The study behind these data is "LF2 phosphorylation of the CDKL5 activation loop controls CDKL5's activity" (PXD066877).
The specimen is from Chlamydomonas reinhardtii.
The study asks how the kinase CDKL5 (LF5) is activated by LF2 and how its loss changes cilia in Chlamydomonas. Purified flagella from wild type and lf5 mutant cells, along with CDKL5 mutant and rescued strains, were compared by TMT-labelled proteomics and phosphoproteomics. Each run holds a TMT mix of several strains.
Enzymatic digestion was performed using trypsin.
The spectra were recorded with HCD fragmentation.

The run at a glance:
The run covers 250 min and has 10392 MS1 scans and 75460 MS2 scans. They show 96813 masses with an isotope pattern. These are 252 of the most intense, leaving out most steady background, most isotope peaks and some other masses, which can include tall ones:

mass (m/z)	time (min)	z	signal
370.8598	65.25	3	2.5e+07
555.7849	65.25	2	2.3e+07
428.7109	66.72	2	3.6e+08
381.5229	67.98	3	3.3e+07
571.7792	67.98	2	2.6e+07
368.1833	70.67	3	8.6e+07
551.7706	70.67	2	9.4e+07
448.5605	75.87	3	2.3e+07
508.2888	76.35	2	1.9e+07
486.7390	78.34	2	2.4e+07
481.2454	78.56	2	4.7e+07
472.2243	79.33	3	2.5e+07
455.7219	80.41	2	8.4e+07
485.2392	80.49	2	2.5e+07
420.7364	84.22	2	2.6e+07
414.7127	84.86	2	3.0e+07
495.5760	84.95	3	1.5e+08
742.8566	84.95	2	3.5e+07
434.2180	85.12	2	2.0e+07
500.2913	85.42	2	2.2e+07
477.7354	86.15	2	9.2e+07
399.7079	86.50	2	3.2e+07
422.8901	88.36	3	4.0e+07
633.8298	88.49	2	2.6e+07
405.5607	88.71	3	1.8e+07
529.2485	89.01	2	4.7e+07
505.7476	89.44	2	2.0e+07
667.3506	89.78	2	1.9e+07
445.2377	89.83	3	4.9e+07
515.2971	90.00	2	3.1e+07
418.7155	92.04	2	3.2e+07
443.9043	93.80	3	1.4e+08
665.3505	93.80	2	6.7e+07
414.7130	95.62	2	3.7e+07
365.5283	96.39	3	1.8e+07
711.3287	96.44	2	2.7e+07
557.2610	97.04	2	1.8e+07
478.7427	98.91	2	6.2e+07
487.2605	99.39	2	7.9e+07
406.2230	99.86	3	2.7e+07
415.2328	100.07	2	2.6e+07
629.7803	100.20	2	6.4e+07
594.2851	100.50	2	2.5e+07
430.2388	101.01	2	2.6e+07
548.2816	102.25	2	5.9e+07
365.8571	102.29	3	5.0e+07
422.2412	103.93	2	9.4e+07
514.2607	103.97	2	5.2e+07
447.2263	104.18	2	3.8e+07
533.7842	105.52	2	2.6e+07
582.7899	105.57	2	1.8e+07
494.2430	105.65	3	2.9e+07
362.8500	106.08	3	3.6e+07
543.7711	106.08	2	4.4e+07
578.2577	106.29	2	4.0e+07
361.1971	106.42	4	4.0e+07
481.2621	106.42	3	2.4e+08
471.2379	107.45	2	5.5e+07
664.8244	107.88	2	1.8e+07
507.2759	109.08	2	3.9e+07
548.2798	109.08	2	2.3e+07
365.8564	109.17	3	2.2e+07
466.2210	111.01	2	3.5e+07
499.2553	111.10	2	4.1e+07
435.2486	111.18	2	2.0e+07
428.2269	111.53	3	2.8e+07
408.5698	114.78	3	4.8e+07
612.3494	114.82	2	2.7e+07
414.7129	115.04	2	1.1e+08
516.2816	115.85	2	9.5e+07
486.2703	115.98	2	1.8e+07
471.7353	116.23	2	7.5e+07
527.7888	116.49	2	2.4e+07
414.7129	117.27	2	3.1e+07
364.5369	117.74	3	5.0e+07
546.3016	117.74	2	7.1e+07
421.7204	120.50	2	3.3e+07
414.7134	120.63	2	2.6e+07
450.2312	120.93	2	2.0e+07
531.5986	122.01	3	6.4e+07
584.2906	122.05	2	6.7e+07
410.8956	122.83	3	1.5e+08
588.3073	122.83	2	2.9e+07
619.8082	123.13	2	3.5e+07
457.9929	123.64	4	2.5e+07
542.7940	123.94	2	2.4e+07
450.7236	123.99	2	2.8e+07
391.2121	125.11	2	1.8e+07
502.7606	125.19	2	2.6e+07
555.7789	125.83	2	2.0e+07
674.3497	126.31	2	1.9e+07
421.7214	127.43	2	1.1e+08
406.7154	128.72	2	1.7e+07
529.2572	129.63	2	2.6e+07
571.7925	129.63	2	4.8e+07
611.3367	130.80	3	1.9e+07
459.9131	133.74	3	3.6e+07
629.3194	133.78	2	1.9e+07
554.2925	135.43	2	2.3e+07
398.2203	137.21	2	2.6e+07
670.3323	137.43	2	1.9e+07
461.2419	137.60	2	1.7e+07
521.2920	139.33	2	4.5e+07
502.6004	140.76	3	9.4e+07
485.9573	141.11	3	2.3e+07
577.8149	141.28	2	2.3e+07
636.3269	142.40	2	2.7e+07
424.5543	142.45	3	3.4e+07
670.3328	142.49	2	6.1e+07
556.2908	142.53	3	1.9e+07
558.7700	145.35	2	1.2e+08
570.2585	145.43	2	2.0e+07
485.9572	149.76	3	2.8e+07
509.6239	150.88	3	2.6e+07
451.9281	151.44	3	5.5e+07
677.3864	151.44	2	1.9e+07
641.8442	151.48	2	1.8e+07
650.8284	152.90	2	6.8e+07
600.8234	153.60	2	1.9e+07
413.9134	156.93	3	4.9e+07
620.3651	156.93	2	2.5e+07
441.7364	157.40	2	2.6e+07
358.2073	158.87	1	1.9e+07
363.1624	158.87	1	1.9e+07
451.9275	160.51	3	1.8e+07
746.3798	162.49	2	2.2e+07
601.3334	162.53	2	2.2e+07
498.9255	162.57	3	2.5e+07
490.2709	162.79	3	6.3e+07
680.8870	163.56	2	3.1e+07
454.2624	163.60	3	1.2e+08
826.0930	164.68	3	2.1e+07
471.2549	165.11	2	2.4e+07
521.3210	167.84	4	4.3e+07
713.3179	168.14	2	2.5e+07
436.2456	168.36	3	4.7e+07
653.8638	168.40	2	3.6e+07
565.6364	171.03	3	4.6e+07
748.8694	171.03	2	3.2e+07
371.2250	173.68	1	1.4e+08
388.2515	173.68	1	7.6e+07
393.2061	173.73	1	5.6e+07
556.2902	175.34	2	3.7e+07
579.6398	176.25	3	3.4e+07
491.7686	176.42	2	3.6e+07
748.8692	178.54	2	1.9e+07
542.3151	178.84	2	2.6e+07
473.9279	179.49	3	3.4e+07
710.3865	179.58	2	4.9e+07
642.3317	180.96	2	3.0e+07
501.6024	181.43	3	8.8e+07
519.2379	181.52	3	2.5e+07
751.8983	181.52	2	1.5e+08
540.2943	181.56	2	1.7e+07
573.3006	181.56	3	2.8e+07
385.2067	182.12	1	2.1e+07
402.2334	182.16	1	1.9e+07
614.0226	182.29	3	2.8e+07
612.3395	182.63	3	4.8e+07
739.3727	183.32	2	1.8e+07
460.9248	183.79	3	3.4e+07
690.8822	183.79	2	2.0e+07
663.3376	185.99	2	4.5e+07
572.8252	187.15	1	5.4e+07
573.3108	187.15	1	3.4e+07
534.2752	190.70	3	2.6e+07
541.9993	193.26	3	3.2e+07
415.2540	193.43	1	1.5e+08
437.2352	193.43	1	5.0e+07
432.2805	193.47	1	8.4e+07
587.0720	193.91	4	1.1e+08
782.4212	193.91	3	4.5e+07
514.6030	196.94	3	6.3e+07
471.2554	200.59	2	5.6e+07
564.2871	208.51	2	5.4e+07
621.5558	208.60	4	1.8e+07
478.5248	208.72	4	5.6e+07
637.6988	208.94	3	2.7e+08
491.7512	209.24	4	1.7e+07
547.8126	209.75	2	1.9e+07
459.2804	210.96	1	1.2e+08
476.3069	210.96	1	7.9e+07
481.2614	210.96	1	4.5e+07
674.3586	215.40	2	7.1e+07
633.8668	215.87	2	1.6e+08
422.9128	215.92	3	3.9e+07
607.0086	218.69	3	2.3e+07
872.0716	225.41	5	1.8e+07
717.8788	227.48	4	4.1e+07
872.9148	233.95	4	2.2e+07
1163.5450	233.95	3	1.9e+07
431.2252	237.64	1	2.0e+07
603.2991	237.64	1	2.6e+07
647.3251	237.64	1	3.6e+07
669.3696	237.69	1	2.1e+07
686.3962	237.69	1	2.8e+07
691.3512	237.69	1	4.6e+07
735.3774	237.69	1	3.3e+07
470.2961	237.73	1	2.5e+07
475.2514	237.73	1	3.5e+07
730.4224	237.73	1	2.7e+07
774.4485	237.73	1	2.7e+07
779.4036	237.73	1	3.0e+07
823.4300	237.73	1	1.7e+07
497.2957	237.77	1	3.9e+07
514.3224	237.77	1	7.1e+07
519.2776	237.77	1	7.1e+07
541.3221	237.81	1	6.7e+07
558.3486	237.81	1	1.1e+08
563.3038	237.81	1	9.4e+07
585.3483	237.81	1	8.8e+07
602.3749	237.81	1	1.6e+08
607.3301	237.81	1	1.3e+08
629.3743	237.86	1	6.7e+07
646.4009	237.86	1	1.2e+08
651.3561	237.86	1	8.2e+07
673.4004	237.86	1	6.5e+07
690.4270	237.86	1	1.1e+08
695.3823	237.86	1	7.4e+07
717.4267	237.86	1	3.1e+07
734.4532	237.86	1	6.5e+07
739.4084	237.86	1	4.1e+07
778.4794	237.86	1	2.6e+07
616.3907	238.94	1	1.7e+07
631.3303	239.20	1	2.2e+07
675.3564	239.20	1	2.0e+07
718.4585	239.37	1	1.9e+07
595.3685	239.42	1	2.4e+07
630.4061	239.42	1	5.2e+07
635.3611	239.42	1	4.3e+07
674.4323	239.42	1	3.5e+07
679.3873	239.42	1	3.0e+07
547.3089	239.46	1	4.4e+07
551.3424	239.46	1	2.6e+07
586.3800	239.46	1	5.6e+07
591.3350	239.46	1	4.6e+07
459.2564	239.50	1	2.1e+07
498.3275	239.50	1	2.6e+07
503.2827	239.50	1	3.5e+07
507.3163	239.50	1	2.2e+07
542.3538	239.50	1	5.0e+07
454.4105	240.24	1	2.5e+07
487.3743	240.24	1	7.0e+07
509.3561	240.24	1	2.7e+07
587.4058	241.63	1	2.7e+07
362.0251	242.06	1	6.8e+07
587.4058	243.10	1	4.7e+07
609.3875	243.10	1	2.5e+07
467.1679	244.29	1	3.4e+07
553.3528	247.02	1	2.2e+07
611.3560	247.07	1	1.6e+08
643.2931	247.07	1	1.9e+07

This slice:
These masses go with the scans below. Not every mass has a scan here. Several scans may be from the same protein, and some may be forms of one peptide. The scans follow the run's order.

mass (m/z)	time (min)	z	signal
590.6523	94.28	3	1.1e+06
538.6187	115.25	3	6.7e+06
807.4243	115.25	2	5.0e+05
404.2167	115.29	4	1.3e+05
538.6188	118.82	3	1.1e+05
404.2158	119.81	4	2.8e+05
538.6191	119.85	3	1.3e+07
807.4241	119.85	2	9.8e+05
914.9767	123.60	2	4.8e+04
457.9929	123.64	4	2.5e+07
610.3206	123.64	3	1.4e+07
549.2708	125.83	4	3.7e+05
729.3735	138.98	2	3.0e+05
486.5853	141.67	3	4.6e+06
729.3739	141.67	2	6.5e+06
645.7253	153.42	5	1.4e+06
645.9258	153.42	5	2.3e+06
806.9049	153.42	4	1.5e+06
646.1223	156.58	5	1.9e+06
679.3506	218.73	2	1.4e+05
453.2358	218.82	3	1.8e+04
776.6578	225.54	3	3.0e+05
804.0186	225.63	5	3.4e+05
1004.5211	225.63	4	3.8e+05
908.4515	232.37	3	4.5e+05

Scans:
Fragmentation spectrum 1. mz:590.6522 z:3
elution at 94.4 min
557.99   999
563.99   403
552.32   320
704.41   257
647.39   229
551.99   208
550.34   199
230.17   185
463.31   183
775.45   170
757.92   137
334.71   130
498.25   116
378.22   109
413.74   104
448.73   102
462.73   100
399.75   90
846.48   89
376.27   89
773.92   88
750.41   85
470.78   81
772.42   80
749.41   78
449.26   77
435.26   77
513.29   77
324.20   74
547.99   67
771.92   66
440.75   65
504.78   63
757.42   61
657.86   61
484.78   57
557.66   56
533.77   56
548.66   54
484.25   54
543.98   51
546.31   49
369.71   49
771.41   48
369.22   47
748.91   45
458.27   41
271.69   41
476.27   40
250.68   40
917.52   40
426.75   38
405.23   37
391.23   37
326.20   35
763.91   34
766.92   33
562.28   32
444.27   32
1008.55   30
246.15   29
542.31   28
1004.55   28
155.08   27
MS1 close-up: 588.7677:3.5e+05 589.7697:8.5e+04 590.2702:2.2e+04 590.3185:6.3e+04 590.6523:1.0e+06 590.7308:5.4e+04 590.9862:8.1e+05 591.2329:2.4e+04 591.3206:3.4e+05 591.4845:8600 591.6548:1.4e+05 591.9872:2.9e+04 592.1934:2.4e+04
Hits:
1) [TMT6plex]-RRGS[Phospho]SAAAGPSSK[TMT6plex] - 98%
From: Flagellar associated protein (CHLRE_16g654150v5, A0A2K3CT22)
Annotation: 376.27 y(1)+, 463.31 y(2)+, 550.34 y(3)+, 647.39 y(4)+, 324.20 y(4)++, 704.41 y(5)+, 775.45 y(6)+, 846.48 y(7)+, 917.52 y(8)+, 1004.55 y(9)+, 271.69 b(2)++, 462.73 b(6)++, 498.25 b(7)++, 533.77 b(8)++, 562.28 b(9)++, 334.71 b(4)-H3PO4++, 378.22 b(5)-H3PO4++, 413.74 b(6)-H3PO4++, 449.26 b(7)-H3PO4++, 484.78 b(8)-H3PO4++, 513.29 b(9)-H3PO4++, 557.99 p-H3PO4+++, 155.08 int(GP), 230.17 tag ion

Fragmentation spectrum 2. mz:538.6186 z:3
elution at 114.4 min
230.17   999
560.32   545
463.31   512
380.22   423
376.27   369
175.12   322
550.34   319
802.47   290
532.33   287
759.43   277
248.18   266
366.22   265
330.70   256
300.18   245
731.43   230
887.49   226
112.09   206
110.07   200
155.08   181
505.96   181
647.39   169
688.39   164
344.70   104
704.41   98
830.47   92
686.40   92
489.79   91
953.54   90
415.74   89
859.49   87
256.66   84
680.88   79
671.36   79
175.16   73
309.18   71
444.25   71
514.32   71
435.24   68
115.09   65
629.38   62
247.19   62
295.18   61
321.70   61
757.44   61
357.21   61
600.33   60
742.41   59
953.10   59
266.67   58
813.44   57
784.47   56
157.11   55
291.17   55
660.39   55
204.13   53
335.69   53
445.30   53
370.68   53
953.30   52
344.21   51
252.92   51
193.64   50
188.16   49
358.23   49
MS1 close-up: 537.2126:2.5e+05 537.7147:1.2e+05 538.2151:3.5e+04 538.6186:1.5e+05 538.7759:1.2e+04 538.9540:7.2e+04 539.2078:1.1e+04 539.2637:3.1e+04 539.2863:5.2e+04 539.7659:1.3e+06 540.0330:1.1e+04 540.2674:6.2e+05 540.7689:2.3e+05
Compared with scan 1, this peptide measures about 156.10 Da lighter. Recurring here: that scan's y(1)+ and y(2)+. Moved by the same mass, divided by the ion's charge: that scan's b(2)++ to 193.64 (b(1)++ here).
Hits:
1) [TMT6plex]-RGSSAAAGPS[Phospho]SK[TMT6plex] - 95%
From: Flagellar associated protein (CHLRE_16g654150v5, A0A2K3CT22)
Annotation: 376.27 y(1)+, 463.31 y(2)+, 193.64 b(1)++, 309.18 b(4)++, 688.39 b(5)+, 344.70 b(5)++, 759.43 b(6)+, 380.22 b(6)++, 830.47 b(7)+, 415.74 b(7)++, 887.49 b(8)+, 444.25 b(8)++, 445.30 y(2)-H2O+, 532.33 y(3)-H3PO4+, 266.67 y(3)-H3PO4++, 629.38 y(4)-H3PO4+, 686.40 y(5)-H3PO4+, 757.44 y(6)-H3PO4+, 256.66 b(3)-H2O++, 600.33 b(4)-NH3+, 300.18 b(4)-H2O++, 671.36 b(5)-NH3+, 335.69 b(5)-H2O++, 742.41 b(6)-NH3+, 813.44 b(7)-NH3+, 435.24 b(8)-H2O++, 660.39 a(5)+, 731.43 a(6)+, 802.47 a(7)+, 859.49 a(8)+, 505.96 p-H3PO4+++, 155.08 int(GP), 112.09 imm. R-NH3, 230.17 tag ion

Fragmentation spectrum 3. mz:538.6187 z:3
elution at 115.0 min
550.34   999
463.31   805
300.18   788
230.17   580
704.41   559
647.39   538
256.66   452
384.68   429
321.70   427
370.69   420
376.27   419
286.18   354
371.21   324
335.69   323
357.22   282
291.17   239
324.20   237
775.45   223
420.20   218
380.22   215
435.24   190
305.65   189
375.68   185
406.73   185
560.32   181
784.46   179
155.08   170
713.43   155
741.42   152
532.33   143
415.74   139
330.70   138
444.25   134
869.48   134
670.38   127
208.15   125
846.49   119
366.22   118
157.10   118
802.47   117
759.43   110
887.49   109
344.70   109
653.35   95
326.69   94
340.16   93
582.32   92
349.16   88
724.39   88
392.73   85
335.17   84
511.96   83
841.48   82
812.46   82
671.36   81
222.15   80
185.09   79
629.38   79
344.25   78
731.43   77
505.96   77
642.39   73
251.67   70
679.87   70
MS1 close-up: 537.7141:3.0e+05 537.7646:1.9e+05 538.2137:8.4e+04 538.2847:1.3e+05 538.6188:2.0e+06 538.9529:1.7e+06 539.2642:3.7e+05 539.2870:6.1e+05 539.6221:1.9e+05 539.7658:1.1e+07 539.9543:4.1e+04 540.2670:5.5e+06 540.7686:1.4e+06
Relative to scan 1, the neutral mass is about 156.10 Da lighter. Recurring here: scan 1's y(1)+, y(2)+, y(3)+, y(4)+, y(4)++, y(5)+, y(6)+ and y(7)+. Moved by the same mass, divided by the ion's charge: scan 1's b(6)++ to 384.68 (b(5)++ here), b(7)++ to 420.20 (b(6)++ here).
Hits:
1) [TMT6plex]-RGS[Phospho]SAAAGPSSK[TMT6plex] - 98%
From: Flagellar associated protein (CHLRE_16g654150v5, A0A2K3CT22)
Annotation: 376.27 y(1)+, 463.31 y(2)+, 550.34 y(3)+, 647.39 y(4)+, 324.20 y(4)++, 704.41 y(5)+, 775.45 y(6)+, 846.49 y(7)+, 222.15 b(2)++, 305.65 b(3)++, 349.16 b(4)++, 384.68 b(5)++, 420.20 b(6)++, 532.33 y(3)-H2O+, 629.38 y(4)-H2O+, 256.66 b(3)-H3PO4++, 300.18 b(4)-H3PO4++, 340.16 b(4)-H2O++, 670.38 b(5)-H3PO4+, 335.69 b(5)-H3PO4++, 375.68 b(5)-H2O++, 741.42 b(6)-H3PO4+, 371.21 b(6)-H3PO4++, 812.46 b(7)-H3PO4+, 406.73 b(7)-H3PO4++, 869.48 b(8)-H3PO4+, 435.24 b(8)-H3PO4++, 505.96 p-H3PO4+++, 155.08 int(GP), 157.10 int(PS-CO), 185.09 int(PS), 230.17 tag ion

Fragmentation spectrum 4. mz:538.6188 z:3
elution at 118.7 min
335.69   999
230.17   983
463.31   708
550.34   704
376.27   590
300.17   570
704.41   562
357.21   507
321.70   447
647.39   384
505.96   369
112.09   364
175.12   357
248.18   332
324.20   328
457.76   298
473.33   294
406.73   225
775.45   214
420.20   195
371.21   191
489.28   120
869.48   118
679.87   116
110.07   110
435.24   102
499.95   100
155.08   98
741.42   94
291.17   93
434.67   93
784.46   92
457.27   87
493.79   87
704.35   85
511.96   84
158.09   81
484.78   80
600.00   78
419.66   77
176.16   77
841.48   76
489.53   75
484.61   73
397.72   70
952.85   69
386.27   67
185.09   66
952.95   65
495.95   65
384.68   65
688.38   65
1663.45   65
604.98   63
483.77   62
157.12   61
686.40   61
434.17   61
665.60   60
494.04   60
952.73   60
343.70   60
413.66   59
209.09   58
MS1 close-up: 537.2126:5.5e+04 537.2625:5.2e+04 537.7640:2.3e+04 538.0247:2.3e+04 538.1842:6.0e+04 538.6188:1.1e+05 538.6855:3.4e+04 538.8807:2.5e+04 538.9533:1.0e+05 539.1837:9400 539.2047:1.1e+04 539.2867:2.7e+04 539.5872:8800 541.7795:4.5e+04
Same precursor as scan 3, but 4 min later. A modification may sit on another residue here, which would move the fragments between the two sites. Shared peaks include that scan's b(6)++, y(1)+, y(2)+, y(3)+, y(4)+, y(4)++, y(5)+ and y(6)+.
Hits:
1) [TMT6plex]-RGSS[Phospho]AAAGPSSK[TMT6plex] - 80%
2) [TMT6plex]-RGS[Phospho]SAAAGPSSK[TMT6plex] - 20%
From: Flagellar associated protein (CHLRE_16g654150v5, A0A2K3CT22)
Annotation (best match): 376.27 y(1)+, 463.31 y(2)+, 550.34 y(3)+, 647.39 y(4)+, 324.20 y(4)++, 704.41 y(5)+, 775.45 y(6)+, 386.27 b(1)+, 384.68 b(5)++, 420.20 b(6)++, 686.40 y(5)-H2O+, 343.70 y(5)-H2O++, 300.17 b(4)-H3PO4++, 335.69 b(5)-H3PO4++, 741.42 b(6)-H3PO4+, 371.21 b(6)-H3PO4++, 406.73 b(7)-H3PO4++, 869.48 b(8)-H3PO4+, 435.24 b(8)-H3PO4++, 483.77 b(9)-H3PO4++, 505.96 p-H3PO4+++, 155.08 int(GP), 185.09 int(PS), 112.09 imm. R-NH3, 230.17 tag ion

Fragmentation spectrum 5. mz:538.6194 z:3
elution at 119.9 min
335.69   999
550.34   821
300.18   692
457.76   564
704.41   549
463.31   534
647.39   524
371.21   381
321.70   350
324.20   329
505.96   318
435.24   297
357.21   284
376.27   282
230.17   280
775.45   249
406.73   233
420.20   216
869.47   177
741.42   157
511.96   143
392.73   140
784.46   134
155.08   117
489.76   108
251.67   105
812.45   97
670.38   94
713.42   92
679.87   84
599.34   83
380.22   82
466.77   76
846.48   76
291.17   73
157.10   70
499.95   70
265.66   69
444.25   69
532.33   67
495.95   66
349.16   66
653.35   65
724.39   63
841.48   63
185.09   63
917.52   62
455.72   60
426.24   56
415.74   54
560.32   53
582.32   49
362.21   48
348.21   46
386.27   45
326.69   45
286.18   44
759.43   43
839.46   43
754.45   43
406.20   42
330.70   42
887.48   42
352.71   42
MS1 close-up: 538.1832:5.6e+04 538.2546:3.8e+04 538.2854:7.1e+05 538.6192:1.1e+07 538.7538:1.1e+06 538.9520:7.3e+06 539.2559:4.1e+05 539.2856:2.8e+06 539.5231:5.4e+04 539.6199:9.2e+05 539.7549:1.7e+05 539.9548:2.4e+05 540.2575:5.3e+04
Same precursor as scan 3, but 5 min later. A modification may sit on another residue here, which would move the fragments between the two sites. The peaks in common include that scan's y(1)+, y(2)+, y(3)+, y(4)+, y(4)++, y(5)+, y(6)+ and y(7)+.
Hits:
1) [TMT6plex]-RGSS[Phospho]AAAGPSSK[TMT6plex] - 95%
2) [TMT6plex]-RGS[Phospho]SAAAGPSSK[TMT6plex] - 5%
From: Flagellar associated protein (CHLRE_16g654150v5, A0A2K3CT22)
Annotation (best match): 376.27 y(1)+, 463.31 y(2)+, 550.34 y(3)+, 647.39 y(4)+, 324.20 y(4)++, 704.41 y(5)+, 352.71 y(5)++, 775.45 y(6)+, 846.48 y(7)+, 917.52 y(8)+, 386.27 b(1)+, 265.66 b(3)++, 349.16 b(4)++, 420.20 b(6)++, 455.72 b(7)++, 532.33 y(3)-H2O+, 599.34 b(4)-H3PO4+, 300.18 b(4)-H3PO4++, 670.38 b(5)-H3PO4+, 335.69 b(5)-H3PO4++, 741.42 b(6)-H3PO4+, 371.21 b(6)-H3PO4++, 812.45 b(7)-H3PO4+, 406.73 b(7)-H3PO4++, 869.47 b(8)-H3PO4+, 435.24 b(8)-H3PO4++, 505.96 p-H3PO4+++, 155.08 int(GP), 157.10 int(PS-CO), 185.09 int(PS), 230.17 tag ion

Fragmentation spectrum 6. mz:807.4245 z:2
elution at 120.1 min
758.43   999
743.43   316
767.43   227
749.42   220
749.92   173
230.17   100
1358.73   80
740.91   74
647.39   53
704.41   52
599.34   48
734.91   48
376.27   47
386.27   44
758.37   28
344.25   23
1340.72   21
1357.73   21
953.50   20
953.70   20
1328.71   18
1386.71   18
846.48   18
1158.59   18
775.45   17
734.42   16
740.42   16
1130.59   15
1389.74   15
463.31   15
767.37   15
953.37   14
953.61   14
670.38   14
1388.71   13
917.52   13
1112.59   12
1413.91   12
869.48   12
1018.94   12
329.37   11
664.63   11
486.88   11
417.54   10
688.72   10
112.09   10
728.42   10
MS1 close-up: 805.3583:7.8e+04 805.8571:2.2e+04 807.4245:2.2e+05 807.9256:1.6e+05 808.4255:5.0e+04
Same neutral mass as scan 3, at another charge, but 5 min later. A modification may sit on another residue here, which would move the fragments between the two sites. Recurring here: scan 3's y(1)+, y(2)+, y(4)+, y(5)+, y(6)+ and y(7)+.
Hits:
1) [TMT6plex]-RGSS[Phospho]AAAGPSSK[TMT6plex] - 60%
2) [TMT6plex]-RGS[Phospho]SAAAGPSSK[TMT6plex] - 35%
From: Flagellar associated protein (CHLRE_16g654150v5, A0A2K3CT22)
Annotation (best match): 376.27 y(1)+, 463.31 y(2)+, 647.39 y(4)+, 704.41 y(5)+, 775.45 y(6)+, 846.48 y(7)+, 917.52 y(8)+, 386.27 b(1)+, 1130.59 y(11)-H3PO4+, 599.34 b(4)-H3PO4+, 670.38 b(5)-H3PO4+, 869.48 b(8)-H3PO4+, 758.43 p-H3PO4++, 112.09 imm. R-NH3, 230.17 tag ion

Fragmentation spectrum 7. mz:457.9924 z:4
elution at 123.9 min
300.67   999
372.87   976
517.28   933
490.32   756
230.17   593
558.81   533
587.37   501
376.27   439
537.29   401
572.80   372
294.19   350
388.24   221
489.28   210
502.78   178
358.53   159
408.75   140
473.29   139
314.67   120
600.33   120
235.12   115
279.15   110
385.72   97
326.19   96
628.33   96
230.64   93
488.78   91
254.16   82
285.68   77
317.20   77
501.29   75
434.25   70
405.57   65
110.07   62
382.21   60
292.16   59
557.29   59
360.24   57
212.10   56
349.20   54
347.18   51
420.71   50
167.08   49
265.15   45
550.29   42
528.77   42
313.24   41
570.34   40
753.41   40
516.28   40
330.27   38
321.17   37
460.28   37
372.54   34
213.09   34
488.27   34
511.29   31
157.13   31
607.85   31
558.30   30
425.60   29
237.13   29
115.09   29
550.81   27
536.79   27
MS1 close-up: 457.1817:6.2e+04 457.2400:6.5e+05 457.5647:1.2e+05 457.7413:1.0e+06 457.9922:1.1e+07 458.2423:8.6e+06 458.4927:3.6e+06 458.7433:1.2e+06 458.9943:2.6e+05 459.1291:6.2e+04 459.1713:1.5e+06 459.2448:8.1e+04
Hits:
1) [TMT6plex]-SAEPRPHS[Phospho]APNK[TMT6plex] - 99%
From: Flagellar associated protein (CHLRE_16g654150v5, A0A2K3CT22)
Annotation: 376.27 y(1)+, 490.32 y(2)+, 587.37 y(3)+, 294.19 y(3)++, 317.20 b(1)+, 388.24 b(2)+, 517.28 b(3)+, 385.72 b(5)++, 434.25 b(6)++, 502.78 b(7)++, 473.29 y(2)-NH3+, 570.34 y(3)-NH3+, 285.68 y(3)-NH3++, 607.85 y(9)-H3PO4++, 753.41 b(5)-NH3+, 537.29 b(8)-H3PO4++, 572.80 b(9)-H3PO4++, 360.24 a(2)+, 489.28 a(3)+, 212.10 int(PN), 235.12 int(PH), 254.16 int(PR), 488.27 int(PRPH), 110.07 imm. H, 230.17 tag ion

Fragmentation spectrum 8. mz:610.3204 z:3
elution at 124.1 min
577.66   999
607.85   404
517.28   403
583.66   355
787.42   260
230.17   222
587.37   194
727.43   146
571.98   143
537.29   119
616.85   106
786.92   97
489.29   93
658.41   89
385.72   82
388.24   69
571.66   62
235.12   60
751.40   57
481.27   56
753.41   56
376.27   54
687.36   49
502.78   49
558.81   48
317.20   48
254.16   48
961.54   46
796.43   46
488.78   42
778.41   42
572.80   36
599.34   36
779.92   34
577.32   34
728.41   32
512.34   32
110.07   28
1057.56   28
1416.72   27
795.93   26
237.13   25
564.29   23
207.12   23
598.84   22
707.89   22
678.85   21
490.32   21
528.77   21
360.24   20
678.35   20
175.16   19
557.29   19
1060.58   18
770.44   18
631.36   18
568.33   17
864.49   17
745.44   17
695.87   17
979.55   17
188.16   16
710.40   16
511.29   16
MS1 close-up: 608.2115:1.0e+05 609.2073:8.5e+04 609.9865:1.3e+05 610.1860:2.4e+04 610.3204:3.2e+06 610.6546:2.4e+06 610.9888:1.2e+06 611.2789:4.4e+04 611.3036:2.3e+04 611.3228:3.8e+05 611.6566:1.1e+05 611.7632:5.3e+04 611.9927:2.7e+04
Same neutral mass as scan 7, at another charge and at about the same time. Recurring here: scan 7's b(1)+, b(2)+, b(3)+, b(5)++, b(7)++, y(1)+, y(2)+ and y(3)+.
Hits:
1) [TMT6plex]-SAEPRPHS[Phospho]APNK[TMT6plex] - 99%
From: Flagellar associated protein (CHLRE_16g654150v5, A0A2K3CT22)
Annotation: 376.27 y(1)+, 490.32 y(2)+, 587.37 y(3)+, 658.41 y(4)+, 317.20 b(1)+, 388.24 b(2)+, 517.28 b(3)+, 385.72 b(5)++, 502.78 b(7)++, 727.43 y(5)-H3PO4+, 864.49 y(6)-H3PO4+, 961.54 y(7)-H3PO4+, 481.27 y(7)-H3PO4++, 607.85 y(9)-H3PO4++, 707.89 y(11)-H3PO4++, 753.41 b(5)-NH3+, 537.29 b(8)-H3PO4++, 572.80 b(9)-H3PO4++, 678.35 b(11)-H3PO4++, 360.24 a(2)+, 489.29 a(3)+, 577.66 p-H3PO4+++, 207.12 int(PH-CO), 235.12 int(PH), 254.16 int(PR), 110.07 imm. H, 230.17 tag ion

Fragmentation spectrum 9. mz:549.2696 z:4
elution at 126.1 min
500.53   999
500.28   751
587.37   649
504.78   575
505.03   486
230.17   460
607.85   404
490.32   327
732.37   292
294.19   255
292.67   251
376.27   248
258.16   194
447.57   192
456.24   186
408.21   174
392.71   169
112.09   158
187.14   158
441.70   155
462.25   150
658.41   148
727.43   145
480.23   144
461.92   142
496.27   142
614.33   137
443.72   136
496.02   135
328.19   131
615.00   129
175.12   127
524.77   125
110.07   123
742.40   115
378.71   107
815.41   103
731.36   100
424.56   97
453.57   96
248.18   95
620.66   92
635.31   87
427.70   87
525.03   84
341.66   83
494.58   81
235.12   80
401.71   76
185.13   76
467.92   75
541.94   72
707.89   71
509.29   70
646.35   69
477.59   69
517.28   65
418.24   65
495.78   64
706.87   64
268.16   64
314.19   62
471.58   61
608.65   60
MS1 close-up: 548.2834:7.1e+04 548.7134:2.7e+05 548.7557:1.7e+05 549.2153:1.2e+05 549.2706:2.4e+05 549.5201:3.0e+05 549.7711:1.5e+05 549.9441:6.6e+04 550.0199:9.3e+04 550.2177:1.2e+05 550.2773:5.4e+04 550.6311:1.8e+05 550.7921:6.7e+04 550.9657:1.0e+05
Compared with scan 7, the neutral mass is about 365.11 Da heavier. Recurring here: scan 7's y(1)+, y(2)+, y(3)+ and y(3)++.
Hits:
1) [TMT6plex]-ERS[Phospho]AEPRPHS[Phospho]APNK[TMT6plex] - 99%
From: Flagellar associated protein (CHLRE_16g654150v5, A0A2K3CT22)
Annotation: 376.27 y(1)+, 490.32 y(2)+, 587.37 y(3)+, 294.19 y(3)++, 658.41 y(4)+, 258.16 b(2)++, 341.66 b(3)++, 441.70 b(5)++, 727.43 y(5)-H3PO4+, 607.85 y(9)-H3PO4++, 707.89 y(11)-H3PO4++, 292.67 b(3)-H3PO4++, 328.19 b(4)-H3PO4++, 392.71 b(5)-H3PO4++, 524.77 p-H3PO4++++, 110.07 imm. H, 112.09 imm. R-NH3, 230.17 tag ion, 525.03 p-H3PO4++++ iso1

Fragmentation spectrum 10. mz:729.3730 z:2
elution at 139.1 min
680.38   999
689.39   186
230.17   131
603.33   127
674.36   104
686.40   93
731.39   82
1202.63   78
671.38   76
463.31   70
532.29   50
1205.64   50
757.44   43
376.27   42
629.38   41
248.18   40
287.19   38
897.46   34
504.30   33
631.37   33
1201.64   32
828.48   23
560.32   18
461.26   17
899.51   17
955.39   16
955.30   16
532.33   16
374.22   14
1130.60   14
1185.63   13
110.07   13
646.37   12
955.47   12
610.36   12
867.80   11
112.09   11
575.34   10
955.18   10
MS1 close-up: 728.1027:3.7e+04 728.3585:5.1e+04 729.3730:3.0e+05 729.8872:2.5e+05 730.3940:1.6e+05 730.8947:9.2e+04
Relative to scan 2, this peptide measures about 156.10 Da lighter. The peaks in common include scan 2's y(1)+ and y(2)+. Shifted by that mass: that scan's b(5)+ to 532.29 (b(4)+ here), b(6)+ to 603.33 (b(5)+ here), b(7)+ to 674.36 (b(6)+ here), b(8)+ to 731.39 (b(7)+ here).
Hits:
1) [TMT6plex]-GSSAAAGPS[Phospho]SK[TMT6plex] - 98%
From: Flagellar associated protein (CHLRE_16g654150v5, A0A2K3CT22)
Annotation: 376.27 y(1)+, 463.31 y(2)+, 287.19 b(1)+, 374.22 b(2)+, 461.26 b(3)+, 532.29 b(4)+, 603.33 b(5)+, 674.36 b(6)+, 731.39 b(7)+, 532.33 y(3)-H3PO4+, 629.38 y(4)-H3PO4+, 686.40 y(5)-H3PO4+, 757.44 y(6)-H3PO4+, 828.48 y(7)-H3PO4+, 899.51 y(8)-H3PO4+, 897.46 b(9)-H3PO4+, 504.30 a(4)+, 575.34 a(5)+, 646.37 a(6)+, 680.38 p-H3PO4++, 230.17 tag ion

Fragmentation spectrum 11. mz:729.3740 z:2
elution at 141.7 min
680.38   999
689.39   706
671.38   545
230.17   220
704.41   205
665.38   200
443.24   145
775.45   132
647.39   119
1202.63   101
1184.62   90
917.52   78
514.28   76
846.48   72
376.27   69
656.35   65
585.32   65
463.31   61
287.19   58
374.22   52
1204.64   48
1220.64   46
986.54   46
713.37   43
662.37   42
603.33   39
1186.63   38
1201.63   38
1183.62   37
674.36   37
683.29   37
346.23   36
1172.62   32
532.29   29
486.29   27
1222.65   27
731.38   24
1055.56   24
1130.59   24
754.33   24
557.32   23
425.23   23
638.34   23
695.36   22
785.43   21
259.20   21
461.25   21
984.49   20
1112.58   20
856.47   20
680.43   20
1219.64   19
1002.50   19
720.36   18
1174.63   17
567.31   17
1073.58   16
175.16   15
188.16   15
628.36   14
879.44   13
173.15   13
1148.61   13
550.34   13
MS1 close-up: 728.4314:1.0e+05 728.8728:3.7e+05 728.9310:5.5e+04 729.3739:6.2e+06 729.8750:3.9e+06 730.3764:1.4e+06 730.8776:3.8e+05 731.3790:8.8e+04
Same precursor as scan 10, but 3 min later. A modification may sit on another residue here, which would move the fragments between the two sites. Recurring here: scan 10's b(1)+, b(2)+, y(1)+ and y(2)+.
Hits:
1) [TMT6plex]-GSS[Phospho]AAAGPSSK[TMT6plex] - 99%
From: Flagellar associated protein (CHLRE_16g654150v5, A0A2K3CT22)
Annotation: 376.27 y(1)+, 463.31 y(2)+, 550.34 y(3)+, 647.39 y(4)+, 704.41 y(5)+, 775.45 y(6)+, 846.48 y(7)+, 917.52 y(8)+, 287.19 b(1)+, 374.22 b(2)+, 683.29 b(5)+, 754.33 b(6)+, 986.54 y(9)-H3PO4+, 1073.58 y(10)-H3PO4+, 443.24 b(3)-H3PO4+, 514.28 b(4)-H3PO4+, 585.32 b(5)-H3PO4+, 656.35 b(6)-H3PO4+, 713.37 b(7)-H3PO4+, 984.49 b(10)-H3PO4+, 259.20 a(1)+, 346.23 a(2)+, 680.38 p-H3PO4++, 720.36 p-H2O++, 230.17 tag ion

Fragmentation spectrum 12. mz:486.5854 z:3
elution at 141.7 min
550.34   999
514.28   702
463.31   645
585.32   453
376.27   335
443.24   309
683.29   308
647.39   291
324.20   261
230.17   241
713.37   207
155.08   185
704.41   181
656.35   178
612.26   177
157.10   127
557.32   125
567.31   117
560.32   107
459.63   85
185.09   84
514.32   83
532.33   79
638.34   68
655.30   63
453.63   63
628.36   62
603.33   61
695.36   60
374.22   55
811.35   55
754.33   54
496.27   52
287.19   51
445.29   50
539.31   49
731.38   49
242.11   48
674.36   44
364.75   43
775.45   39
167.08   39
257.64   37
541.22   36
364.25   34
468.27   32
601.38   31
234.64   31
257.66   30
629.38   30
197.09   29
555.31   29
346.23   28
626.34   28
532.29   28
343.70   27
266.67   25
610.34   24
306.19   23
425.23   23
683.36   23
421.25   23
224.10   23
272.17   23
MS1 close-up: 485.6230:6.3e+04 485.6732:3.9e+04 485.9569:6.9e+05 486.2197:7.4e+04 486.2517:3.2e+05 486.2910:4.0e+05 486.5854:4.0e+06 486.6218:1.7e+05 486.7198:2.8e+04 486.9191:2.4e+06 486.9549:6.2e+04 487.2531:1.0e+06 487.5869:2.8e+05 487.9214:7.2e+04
Same neutral mass as scan 11, at another charge and at about the same time. Recurring here: that scan's b(5)+, b(6)+, y(1)+, y(2)+, y(3)+, y(4)+, y(5)+ and y(6)+.
Hits:
1) [TMT6plex]-GSS[Phospho]AAAGPSSK[TMT6plex] - 95%
From: Flagellar associated protein (CHLRE_16g654150v5, A0A2K3CT22)
Annotation: 376.27 y(1)+, 463.31 y(2)+, 550.34 y(3)+, 647.39 y(4)+, 324.20 y(4)++, 704.41 y(5)+, 775.45 y(6)+, 287.19 b(1)+, 374.22 b(2)+, 541.22 b(3)+, 612.26 b(4)+, 683.29 b(5)+, 754.33 b(6)+, 811.35 b(7)+, 445.29 y(2)-H2O+, 532.33 y(3)-H2O+, 266.67 y(3)-H2O++, 629.38 y(4)-H2O+, 343.70 y(5)-H2O++, 443.24 b(3)-H3PO4+, 514.28 b(4)-H3PO4+, 585.32 b(5)-H3PO4+, 656.35 b(6)-H3PO4+, 713.37 b(7)-H3PO4+, 346.23 a(2)+, 655.30 a(5)+, 155.08 int(GP), 157.10 int(PS-CO), 167.08 int(PS-H2O), 185.09 int(PS), 224.10 int(GPS-H2O), 242.11 int(GPS), 230.17 tag ion

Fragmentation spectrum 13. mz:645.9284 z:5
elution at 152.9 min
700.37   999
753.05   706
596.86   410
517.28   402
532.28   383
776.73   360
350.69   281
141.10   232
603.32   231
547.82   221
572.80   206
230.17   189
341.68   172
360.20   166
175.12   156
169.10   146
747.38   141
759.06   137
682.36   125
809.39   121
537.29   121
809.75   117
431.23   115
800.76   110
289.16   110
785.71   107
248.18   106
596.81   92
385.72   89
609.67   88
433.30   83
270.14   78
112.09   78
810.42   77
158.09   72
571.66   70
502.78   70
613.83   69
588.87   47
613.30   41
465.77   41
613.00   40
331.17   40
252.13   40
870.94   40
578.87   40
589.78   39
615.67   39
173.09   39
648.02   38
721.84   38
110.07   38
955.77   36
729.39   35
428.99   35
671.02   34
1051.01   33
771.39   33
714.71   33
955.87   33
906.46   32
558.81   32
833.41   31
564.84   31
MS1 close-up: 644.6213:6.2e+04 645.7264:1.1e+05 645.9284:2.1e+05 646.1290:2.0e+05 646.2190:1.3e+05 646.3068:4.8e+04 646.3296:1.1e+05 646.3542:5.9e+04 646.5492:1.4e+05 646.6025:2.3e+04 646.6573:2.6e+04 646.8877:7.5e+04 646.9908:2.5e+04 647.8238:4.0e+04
Hits:
1) [TMT6plex]-SAEPRPHS[Phospho]APNK[TMT6plex]NNSNDAVPATAAGGR selected as M+1 - 90%
2) [TMT6plex]-SAEPRPHS[Phospho]APN[Deamidated]K[TMT6plex]NNSNDAVPATAAGGR - 5%
From: Flagellar associated protein (CHLRE_16g654150v5, A0A2K3CT22)
Annotation (best match): 175.12 y(1)+, 289.16 y(3)+, 360.20 y(4)+, 431.23 y(5)+, 532.28 y(6)+, 603.32 y(7)+, 700.37 y(8)+, 350.69 y(8)++, 517.28 b(3)+, 385.72 b(5)++, 502.78 b(7)++, 785.71 b(17)+++, 809.39 b(18)+++, 158.09 y(1)-NH3+, 682.36 y(8)-H2O+, 341.68 y(8)-H2O++, 537.29 b(8)-H3PO4++, 572.80 b(9)-H3PO4++, 141.10 int(AP-CO), 169.10 int(AP), 173.09 int(AT), 252.13 int(PAT-H2O), 270.14 int(PAT), 110.07 imm. H, 112.09 imm. R-NH3, 230.17 tag ion

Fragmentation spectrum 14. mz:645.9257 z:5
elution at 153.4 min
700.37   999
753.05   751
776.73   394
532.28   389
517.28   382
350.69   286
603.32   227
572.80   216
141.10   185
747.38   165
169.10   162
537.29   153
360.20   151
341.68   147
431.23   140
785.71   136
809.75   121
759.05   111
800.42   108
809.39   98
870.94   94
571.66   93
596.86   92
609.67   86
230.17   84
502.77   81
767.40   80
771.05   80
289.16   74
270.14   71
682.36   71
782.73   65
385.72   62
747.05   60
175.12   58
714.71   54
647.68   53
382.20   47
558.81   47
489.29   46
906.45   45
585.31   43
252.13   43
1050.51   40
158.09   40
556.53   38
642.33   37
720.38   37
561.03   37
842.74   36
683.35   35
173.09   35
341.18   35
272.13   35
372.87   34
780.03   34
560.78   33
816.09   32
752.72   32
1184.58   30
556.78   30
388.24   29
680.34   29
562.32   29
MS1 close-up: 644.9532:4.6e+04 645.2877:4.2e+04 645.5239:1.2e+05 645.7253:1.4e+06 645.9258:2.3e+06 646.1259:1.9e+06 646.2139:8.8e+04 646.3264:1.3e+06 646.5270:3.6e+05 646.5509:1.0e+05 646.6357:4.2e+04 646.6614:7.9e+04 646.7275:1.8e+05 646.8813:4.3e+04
Hits:
1) [TMT6plex]-SAEPRPHS[Phospho]APNK[TMT6plex]NNSNDAVPATAAGGR selected as M+1 - 85%
2) something unlisted - 15%
From: Flagellar associated protein (CHLRE_16g654150v5, A0A2K3CT22)
Annotation: 175.12 y(1)+, 289.16 y(3)+, 360.20 y(4)+, 431.23 y(5)+, 532.28 y(6)+, 603.32 y(7)+, 700.37 y(8)+, 350.69 y(8)++, 388.24 b(2)+, 517.28 b(3)+, 385.72 b(5)++, 502.77 b(7)++, 642.33 b(13)+++, 680.34 b(14)+++, 785.71 b(17)+++, 809.39 b(18)+++, 158.09 y(1)-NH3+, 272.13 y(3)-NH3+, 585.31 y(7)-H2O+, 682.36 y(8)-H2O+, 683.35 y(8)-NH3+, 341.68 y(8)-H2O++, 537.29 b(8)-H3PO4++, 572.80 b(9)-H3PO4++, 489.29 a(3)+, 141.10 int(AP-CO), 169.10 int(AP), 173.09 int(AT), 252.13 int(PAT-H2O), 270.14 int(PAT), 341.18 int(PATA), 230.17 tag ion

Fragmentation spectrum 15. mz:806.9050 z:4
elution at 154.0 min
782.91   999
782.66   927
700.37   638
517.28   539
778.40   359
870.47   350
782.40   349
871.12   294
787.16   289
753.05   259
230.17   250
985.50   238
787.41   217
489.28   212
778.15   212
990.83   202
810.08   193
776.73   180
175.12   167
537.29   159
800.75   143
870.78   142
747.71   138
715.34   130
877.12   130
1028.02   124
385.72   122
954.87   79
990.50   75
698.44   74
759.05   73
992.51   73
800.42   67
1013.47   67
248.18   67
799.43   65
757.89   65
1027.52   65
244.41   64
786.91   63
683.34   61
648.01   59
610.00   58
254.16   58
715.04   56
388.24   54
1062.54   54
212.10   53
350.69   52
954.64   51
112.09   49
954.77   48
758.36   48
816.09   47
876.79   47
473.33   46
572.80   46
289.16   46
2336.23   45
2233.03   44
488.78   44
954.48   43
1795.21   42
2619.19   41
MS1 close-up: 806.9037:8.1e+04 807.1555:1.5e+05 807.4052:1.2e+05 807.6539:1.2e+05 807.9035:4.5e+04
Relative to scan 7, the neutral mass is about 1395.65 Da heavier. Shared peaks include scan 7's b(2)+, b(3)+ and b(5)++.
Hits:
1) [TMT6plex]-SAEPRPHS[Phospho]APNK[TMT6plex]NNSNDAVPATAAGGR - 90%
From: Flagellar associated protein (CHLRE_16g654150v5, A0A2K3CT22)
Annotation: 175.12 y(1)+, 289.16 y(3)+, 700.37 y(8)+, 350.69 y(8)++, 799.43 y(9)+, 870.47 y(10)+, 985.50 y(11)+, 1027.52 y(19)++, 388.24 b(2)+, 517.28 b(3)+, 385.72 b(5)++, 683.34 y(8)-NH3+, 537.29 b(8)-H3PO4++, 572.80 b(9)-H3PO4++, 954.48 b(13)-NH3++, 489.28 a(3)+, 782.40 p-H3PO4++++, 112.09 imm. R-NH3, 230.17 tag ion, 782.66 p-H3PO4++++ iso1, 782.91 p-H3PO4++++ iso2, 1028.02 y(19)++ iso1

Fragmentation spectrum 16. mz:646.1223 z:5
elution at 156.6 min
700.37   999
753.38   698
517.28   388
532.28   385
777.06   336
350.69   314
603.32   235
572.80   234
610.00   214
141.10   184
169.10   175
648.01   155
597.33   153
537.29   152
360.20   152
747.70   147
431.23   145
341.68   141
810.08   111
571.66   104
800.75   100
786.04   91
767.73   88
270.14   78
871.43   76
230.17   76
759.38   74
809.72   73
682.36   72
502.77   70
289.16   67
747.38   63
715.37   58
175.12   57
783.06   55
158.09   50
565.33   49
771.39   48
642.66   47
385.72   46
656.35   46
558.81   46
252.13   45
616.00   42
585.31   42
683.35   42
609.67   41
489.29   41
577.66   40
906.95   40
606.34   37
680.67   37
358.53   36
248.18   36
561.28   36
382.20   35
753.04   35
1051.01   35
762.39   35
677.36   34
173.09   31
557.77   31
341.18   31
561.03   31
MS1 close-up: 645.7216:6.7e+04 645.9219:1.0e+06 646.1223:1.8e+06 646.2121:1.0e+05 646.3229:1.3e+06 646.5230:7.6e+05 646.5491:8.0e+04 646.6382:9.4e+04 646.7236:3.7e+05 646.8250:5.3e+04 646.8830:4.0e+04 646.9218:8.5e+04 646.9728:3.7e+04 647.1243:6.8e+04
Hits:
1) [TMT6plex]-SAEPRPHS[Phospho]APNK[TMT6plex]NNSNDAVPATAAGGR selected as M+2 - 75%
2) something unlisted - 25%
From: Flagellar associated protein (CHLRE_16g654150v5, A0A2K3CT22), if the peptide is right
Annotation: 175.12 y(1)+, 289.16 y(3)+, 360.20 y(4)+, 431.23 y(5)+, 532.28 y(6)+, 603.32 y(7)+, 700.37 y(8)+, 350.69 y(8)++, 517.28 b(3)+, 385.72 b(5)++, 502.77 b(7)++, 158.09 y(1)-NH3+, 585.31 y(7)-H2O+, 682.36 y(8)-H2O+, 683.35 y(8)-NH3+, 341.68 y(8)-H2O++, 537.29 b(8)-H3PO4++, 572.80 b(9)-H3PO4++, 489.29 a(3)+, 141.10 int(AP-CO), 169.10 int(AP), 173.09 int(AT), 252.13 int(PAT-H2O), 270.14 int(PAT), 341.18 int(PATA), 230.17 tag ion

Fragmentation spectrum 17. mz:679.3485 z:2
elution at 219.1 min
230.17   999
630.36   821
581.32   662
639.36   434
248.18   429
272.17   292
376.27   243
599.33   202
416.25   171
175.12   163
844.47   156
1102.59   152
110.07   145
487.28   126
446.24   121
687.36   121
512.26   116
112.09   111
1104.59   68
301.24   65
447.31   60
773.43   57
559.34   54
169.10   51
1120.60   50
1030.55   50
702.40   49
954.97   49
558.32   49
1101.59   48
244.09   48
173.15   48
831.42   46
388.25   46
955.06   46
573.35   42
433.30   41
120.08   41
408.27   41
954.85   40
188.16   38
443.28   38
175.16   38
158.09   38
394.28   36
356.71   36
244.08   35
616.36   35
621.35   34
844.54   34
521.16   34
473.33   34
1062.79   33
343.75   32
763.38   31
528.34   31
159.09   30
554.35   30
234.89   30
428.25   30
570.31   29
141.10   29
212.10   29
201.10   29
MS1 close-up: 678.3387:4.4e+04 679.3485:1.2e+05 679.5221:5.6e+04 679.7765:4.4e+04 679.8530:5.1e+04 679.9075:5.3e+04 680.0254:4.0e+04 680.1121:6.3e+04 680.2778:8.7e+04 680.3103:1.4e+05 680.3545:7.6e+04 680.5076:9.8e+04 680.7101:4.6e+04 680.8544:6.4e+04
Hits:
1) [TMT6plex]-WAAEGS[Phospho]AK[TMT6plex] - 90%
From: Globin (CHLRE_16g661300v5, A0A2K3CTJ6)
Annotation: 376.27 y(1)+, 447.31 y(2)+, 416.25 b(1)+, 487.28 b(2)+, 558.32 b(3)+, 687.36 b(4)+, 573.35 y(4)-H3PO4+, 702.40 y(5)-H3PO4+, 773.43 y(6)-H3PO4+, 844.47 y(7)-H3PO4+, 388.25 a(1)+, 630.36 p-H3PO4++, 159.09 imm. W, 230.17 tag ion

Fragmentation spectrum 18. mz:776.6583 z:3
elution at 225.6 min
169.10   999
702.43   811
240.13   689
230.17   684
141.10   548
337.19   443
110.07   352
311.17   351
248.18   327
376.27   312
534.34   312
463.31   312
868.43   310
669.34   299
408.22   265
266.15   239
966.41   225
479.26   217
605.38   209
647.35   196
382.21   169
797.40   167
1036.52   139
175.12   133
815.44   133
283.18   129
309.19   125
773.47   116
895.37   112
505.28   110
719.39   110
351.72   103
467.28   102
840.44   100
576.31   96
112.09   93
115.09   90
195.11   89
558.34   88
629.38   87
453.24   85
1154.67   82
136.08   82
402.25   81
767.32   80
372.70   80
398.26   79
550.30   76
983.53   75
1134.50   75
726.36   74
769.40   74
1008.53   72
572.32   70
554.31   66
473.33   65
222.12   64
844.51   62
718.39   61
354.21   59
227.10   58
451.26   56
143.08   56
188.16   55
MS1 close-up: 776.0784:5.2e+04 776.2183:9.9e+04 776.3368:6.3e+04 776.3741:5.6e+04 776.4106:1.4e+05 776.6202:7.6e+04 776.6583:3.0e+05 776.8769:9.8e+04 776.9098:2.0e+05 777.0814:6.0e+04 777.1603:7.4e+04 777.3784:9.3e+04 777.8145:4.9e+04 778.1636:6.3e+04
Hits: no peptide assigned

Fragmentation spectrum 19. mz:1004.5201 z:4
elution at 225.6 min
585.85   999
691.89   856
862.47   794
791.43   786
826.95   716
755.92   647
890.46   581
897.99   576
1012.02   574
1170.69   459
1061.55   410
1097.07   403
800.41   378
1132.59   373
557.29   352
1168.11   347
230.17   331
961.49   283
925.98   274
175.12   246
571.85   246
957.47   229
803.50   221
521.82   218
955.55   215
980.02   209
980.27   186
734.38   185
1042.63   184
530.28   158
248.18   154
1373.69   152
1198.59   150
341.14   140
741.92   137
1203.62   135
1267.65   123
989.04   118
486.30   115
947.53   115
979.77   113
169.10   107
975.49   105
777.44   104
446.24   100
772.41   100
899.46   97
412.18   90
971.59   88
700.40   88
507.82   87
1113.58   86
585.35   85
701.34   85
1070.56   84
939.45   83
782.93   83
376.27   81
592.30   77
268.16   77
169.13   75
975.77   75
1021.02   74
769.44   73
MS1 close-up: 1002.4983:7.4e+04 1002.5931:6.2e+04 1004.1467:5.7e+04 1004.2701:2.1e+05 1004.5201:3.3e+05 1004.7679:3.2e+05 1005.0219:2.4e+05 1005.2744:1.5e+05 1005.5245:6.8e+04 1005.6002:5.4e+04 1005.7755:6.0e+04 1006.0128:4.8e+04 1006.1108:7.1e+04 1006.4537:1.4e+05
Hits:
1) [TMT6plex]-SEK[TMT6plex]PAAQPDQAAAAVTAAPVAAAAADRPGS[Phospho]AASTASAR selected as M+1 - 95%
From: Globin (CHLRE_16g661300v5, A0A2K3CTJ6)
Annotation: 175.12 y(1)+, 592.30 y(6)+, 734.38 y(8)+, 939.45 y(20)++, 446.24 b(2)+, 803.50 b(3)+, 971.59 b(5)+, 486.30 b(5)++, 1042.63 b(6)+, 521.82 b(6)++, 1170.69 b(7)+, 585.85 b(7)++, 691.89 b(9)++, 755.92 b(10)++, 791.43 b(11)++, 826.95 b(12)++, 862.47 b(13)++, 897.99 b(14)++, 947.53 b(15)++, 957.47 y(11)-H3PO4+, 1113.58 y(12)-H3PO4+, 557.29 y(12)-H3PO4++, 890.46 y(20)-H3PO4++, 925.98 y(21)-H3PO4++, 961.49 y(22)-H3PO4++, 1012.02 y(23)-H3PO4++, 1061.55 y(24)-H3PO4++, 1097.07 y(25)-H3PO4++, 1132.59 y(26)-H3PO4++, 1168.11 y(27)-H3PO4++, 1203.62 y(28)-H3PO4++, 1267.65 y(29)-H3PO4++, 1373.69 y(31)-H3PO4++, 782.93 b(11)-NH3++, 989.04 b(16)-H2O++, 979.77 p-H3PO4++++, 169.10 int(PA), 268.16 int(APV), 341.14 int(QPD), 412.18 int(AQPD), 230.17 tag ion, 980.02 p-H3PO4++++ iso1, 980.27 p-H3PO4++++ iso2

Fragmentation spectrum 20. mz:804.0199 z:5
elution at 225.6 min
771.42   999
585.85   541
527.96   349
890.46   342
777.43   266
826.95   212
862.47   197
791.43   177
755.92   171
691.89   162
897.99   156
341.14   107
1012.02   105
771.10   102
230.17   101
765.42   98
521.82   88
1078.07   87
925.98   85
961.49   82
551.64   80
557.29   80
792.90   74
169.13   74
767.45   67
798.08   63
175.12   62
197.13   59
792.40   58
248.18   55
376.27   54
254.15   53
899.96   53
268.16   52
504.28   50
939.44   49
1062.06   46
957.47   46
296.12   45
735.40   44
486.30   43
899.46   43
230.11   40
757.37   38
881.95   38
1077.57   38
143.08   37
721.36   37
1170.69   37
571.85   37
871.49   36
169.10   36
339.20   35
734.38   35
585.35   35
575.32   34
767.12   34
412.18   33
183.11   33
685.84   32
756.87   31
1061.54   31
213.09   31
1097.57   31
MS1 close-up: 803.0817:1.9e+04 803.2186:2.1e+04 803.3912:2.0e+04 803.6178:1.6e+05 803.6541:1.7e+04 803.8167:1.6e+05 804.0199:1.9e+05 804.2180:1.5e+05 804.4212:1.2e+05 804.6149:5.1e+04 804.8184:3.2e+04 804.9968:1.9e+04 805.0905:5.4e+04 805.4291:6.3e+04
Hits:
1) [TMT6plex]-SEK[TMT6plex]PAAQPDQAAAAVTAAPVAAAAADRPGS[Phospho]AASTASAR selected as M+2 - 80%
2) [TMT6plex]-SEK[TMT6plex]PAAQPDQAAAAVTAAPVAAAAADRPGSAAS[Phospho]TASAR selected as M+2 - 10%
3) [TMT6plex]-SEK[TMT6plex]PAAQPDQAAAAVTAAPVAAAAADRPGSAASTAS[Phospho]AR selected as M+2 - 5%
4) [TMT6plex]-SEK[TMT6plex]PAAQPDQAAAAVTAAPVAAAAADRPGSAAST[Phospho]ASAR selected as M+2 - 5%
From: Globin (CHLRE_16g661300v5, A0A2K3CTJ6)
Annotation (best match): 175.12 y(1)+, 734.38 y(8)+, 939.44 y(20)++, 486.30 b(5)++, 521.82 b(6)++, 1170.69 b(7)+, 585.85 b(7)++, 691.89 b(9)++, 755.92 b(10)++, 791.43 b(11)++, 826.95 b(12)++, 862.47 b(13)++, 897.99 b(14)++, 957.47 y(11)-H3PO4+, 557.29 y(12)-H3PO4++, 685.84 y(15)-H3PO4++, 721.36 y(16)-H3PO4++, 756.87 y(17)-H3PO4++, 792.40 y(18)-H3PO4++, 890.46 y(20)-H3PO4++, 925.98 y(21)-H3PO4++, 961.49 y(22)-H3PO4++, 1012.02 y(23)-H3PO4++, 1061.54 y(24)-H3PO4++, 143.08 int(AA), 169.10 int(PA), 169.13 int(PV-CO), 197.13 int(PV), 213.09 int(PD), 230.11 int(AAS), 268.16 int(APV), 339.20 int(AAPV), 341.14 int(QPD), 412.18 int(AQPD), 230.17 tag ion, 757.37 y(17)-H3PO4++ iso1, 792.90 y(18)-H3PO4++ iso1

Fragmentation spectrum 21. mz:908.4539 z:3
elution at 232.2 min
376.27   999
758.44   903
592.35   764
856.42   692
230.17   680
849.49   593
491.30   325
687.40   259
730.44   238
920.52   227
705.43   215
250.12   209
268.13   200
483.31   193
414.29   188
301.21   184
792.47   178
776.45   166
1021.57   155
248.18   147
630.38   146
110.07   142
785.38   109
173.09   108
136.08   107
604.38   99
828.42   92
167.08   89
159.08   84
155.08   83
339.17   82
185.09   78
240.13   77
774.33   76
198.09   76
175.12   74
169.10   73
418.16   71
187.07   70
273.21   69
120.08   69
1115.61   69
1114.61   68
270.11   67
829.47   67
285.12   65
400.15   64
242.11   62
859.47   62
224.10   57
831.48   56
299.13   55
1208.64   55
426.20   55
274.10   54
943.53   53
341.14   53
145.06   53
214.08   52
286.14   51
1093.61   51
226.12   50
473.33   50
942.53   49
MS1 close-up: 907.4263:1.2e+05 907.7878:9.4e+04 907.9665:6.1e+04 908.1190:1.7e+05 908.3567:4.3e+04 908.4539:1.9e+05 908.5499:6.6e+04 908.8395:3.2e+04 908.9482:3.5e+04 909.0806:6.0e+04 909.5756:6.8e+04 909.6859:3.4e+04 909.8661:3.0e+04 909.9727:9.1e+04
Hits:
1) [TMT6plex]-AIS[Phospho]FGAPSTASGSADATAGSITDK[TMT6plex] selected as M+2 - 99%
From: Flagellar associated protein (CHLRE_16g654150v5, A0A2K3CT22)
Annotation: 376.27 y(1)+, 491.30 y(2)+, 592.35 y(3)+, 705.43 y(4)+, 792.47 y(5)+, 849.49 y(6)+, 920.52 y(7)+, 1021.57 y(8)+, 301.21 b(1)+, 414.29 b(2)+, 785.38 b(5)+, 856.42 b(6)+, 831.48 y(6)-H2O+, 483.31 b(3)-H3PO4+, 630.38 b(4)-H3PO4+, 687.40 b(5)-H3PO4+, 758.44 b(6)-H3PO4+, 942.53 b(8)-H3PO4+, 1114.61 b(10)-H3PO4+, 273.21 a(1)+, 828.42 a(6)+, 145.06 int(SG), 155.08 int(TA-H2O), 159.08 int(AS), 167.08 int(PS-H2O), 169.10 int(AP), 173.09 int(TA), 185.09 int(PS), 187.07 int(AD), 226.12 int(GAP), 268.13 int(PST-H2O), 274.10 int(SAD), 286.14 int(PST), 120.08 imm. F, 230.17 tag ion, 943.53 b(8)-H3PO4+ iso1, 1115.61 b(10)-H3PO4+ iso1

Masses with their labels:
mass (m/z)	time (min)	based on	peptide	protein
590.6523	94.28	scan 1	[TMT6plex]-RRGS[Phospho]SAAAGPSSK[TMT6plex]	Flagellar associated protein (A0A2K3CT22)
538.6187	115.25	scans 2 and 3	[TMT6plex]-RGS[Phospho]SAAAGPSSK[TMT6plex]	Flagellar associated protein (A0A2K3CT22)
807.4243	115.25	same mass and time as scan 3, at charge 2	[TMT6plex]-RGS[Phospho]SAAAGPSSK[TMT6plex]	Flagellar associated protein (A0A2K3CT22)
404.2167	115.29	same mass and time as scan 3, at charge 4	[TMT6plex]-RGS[Phospho]SAAAGPSSK[TMT6plex]	Flagellar associated protein (A0A2K3CT22)
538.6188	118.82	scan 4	[TMT6plex]-RGSS[Phospho]AAAGPSSK[TMT6plex] (site uncertain)	Flagellar associated protein (A0A2K3CT22)
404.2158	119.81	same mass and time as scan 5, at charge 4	[TMT6plex]-RGSS[Phospho]AAAGPSSK[TMT6plex] (site uncertain)	Flagellar associated protein (A0A2K3CT22)
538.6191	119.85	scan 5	[TMT6plex]-RGSS[Phospho]AAAGPSSK[TMT6plex] (site uncertain)	Flagellar associated protein (A0A2K3CT22)
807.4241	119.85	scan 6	[TMT6plex]-RGSS[Phospho]AAAGPSSK[TMT6plex] (site uncertain)	Flagellar associated protein (A0A2K3CT22)
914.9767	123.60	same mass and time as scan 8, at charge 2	[TMT6plex]-SAEPRPHS[Phospho]APNK[TMT6plex]	Flagellar associated protein (A0A2K3CT22)
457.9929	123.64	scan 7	[TMT6plex]-SAEPRPHS[Phospho]APNK[TMT6plex]	Flagellar associated protein (A0A2K3CT22)
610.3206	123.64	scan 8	[TMT6plex]-SAEPRPHS[Phospho]APNK[TMT6plex]	Flagellar associated protein (A0A2K3CT22)
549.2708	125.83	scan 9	[TMT6plex]-ERS[Phospho]AEPRPHS[Phospho]APNK[TMT6plex]	Flagellar associated protein (A0A2K3CT22)
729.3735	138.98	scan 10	[TMT6plex]-GSSAAAGPS[Phospho]SK[TMT6plex]	Flagellar associated protein (A0A2K3CT22)
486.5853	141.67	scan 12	[TMT6plex]-GSS[Phospho]AAAGPSSK[TMT6plex]	Flagellar associated protein (A0A2K3CT22)
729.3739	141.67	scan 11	[TMT6plex]-GSS[Phospho]AAAGPSSK[TMT6plex]	Flagellar associated protein (A0A2K3CT22)
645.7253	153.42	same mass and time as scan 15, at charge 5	[TMT6plex]-SAEPRPHS[Phospho]APNK[TMT6plex]NNSNDAVPATAAGGR	Flagellar associated protein (A0A2K3CT22)
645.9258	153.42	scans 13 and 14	[TMT6plex]-SAEPRPHS[Phospho]APNK[TMT6plex]NNSNDAVPATAAGGR selected as M+1	Flagellar associated protein (A0A2K3CT22)
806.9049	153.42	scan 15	[TMT6plex]-SAEPRPHS[Phospho]APNK[TMT6plex]NNSNDAVPATAAGGR	Flagellar associated protein (A0A2K3CT22)
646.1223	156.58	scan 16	[TMT6plex]-SAEPRPHS[Phospho]APNK[TMT6plex]NNSNDAVPATAAGGR selected as M+2 (uncertain)	Flagellar associated protein (A0A2K3CT22), if the peptide is right
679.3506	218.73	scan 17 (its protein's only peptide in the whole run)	[TMT6plex]-WAAEGS[Phospho]AK[TMT6plex]	Globin (A0A2K3CTJ6) (rests on one peptide)
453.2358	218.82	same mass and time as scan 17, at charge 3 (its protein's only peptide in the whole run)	[TMT6plex]-WAAEGS[Phospho]AK[TMT6plex]	Globin (A0A2K3CTJ6) (rests on one peptide)
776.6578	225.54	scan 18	unassigned	-
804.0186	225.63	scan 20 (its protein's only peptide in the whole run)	[TMT6plex]-SEK[TMT6plex]PAAQPDQAAAAVTAAPVAAAAADRPGS[Phospho]AASTASAR selected as M+2 (site uncertain)	Globin (A0A2K3CTJ6) (rests on one peptide)
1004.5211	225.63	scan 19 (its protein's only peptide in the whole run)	[TMT6plex]-SEK[TMT6plex]PAAQPDQAAAAVTAAPVAAAAADRPGS[Phospho]AASTASAR selected as M+1	Globin (A0A2K3CTJ6) (rests on one peptide)
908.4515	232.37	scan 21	[TMT6plex]-AIS[Phospho]FGAPSTASGSADATAGSITDK[TMT6plex] selected as M+2	Flagellar associated protein (A0A2K3CT22)

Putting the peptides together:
- Scans 1, 2, 3, 4, 5, 6, 7, 8, 9, 10, 11, 12, 13, 14, 15 and 21: 7 peptides of Flagellar associated protein (CHLRE_16g654150v5, A0A2K3CT22). These scans cover residues 66-78, 133-161 and 177-200 of its 699 residues. Scan 16 may belong here too.
- Scans 17, 19 and 20: 2 peptides of Globin (CHLRE_16g661300v5, A0A2K3CTJ6). These scans cover residues 184-191 and 200-237 of its 483 residues.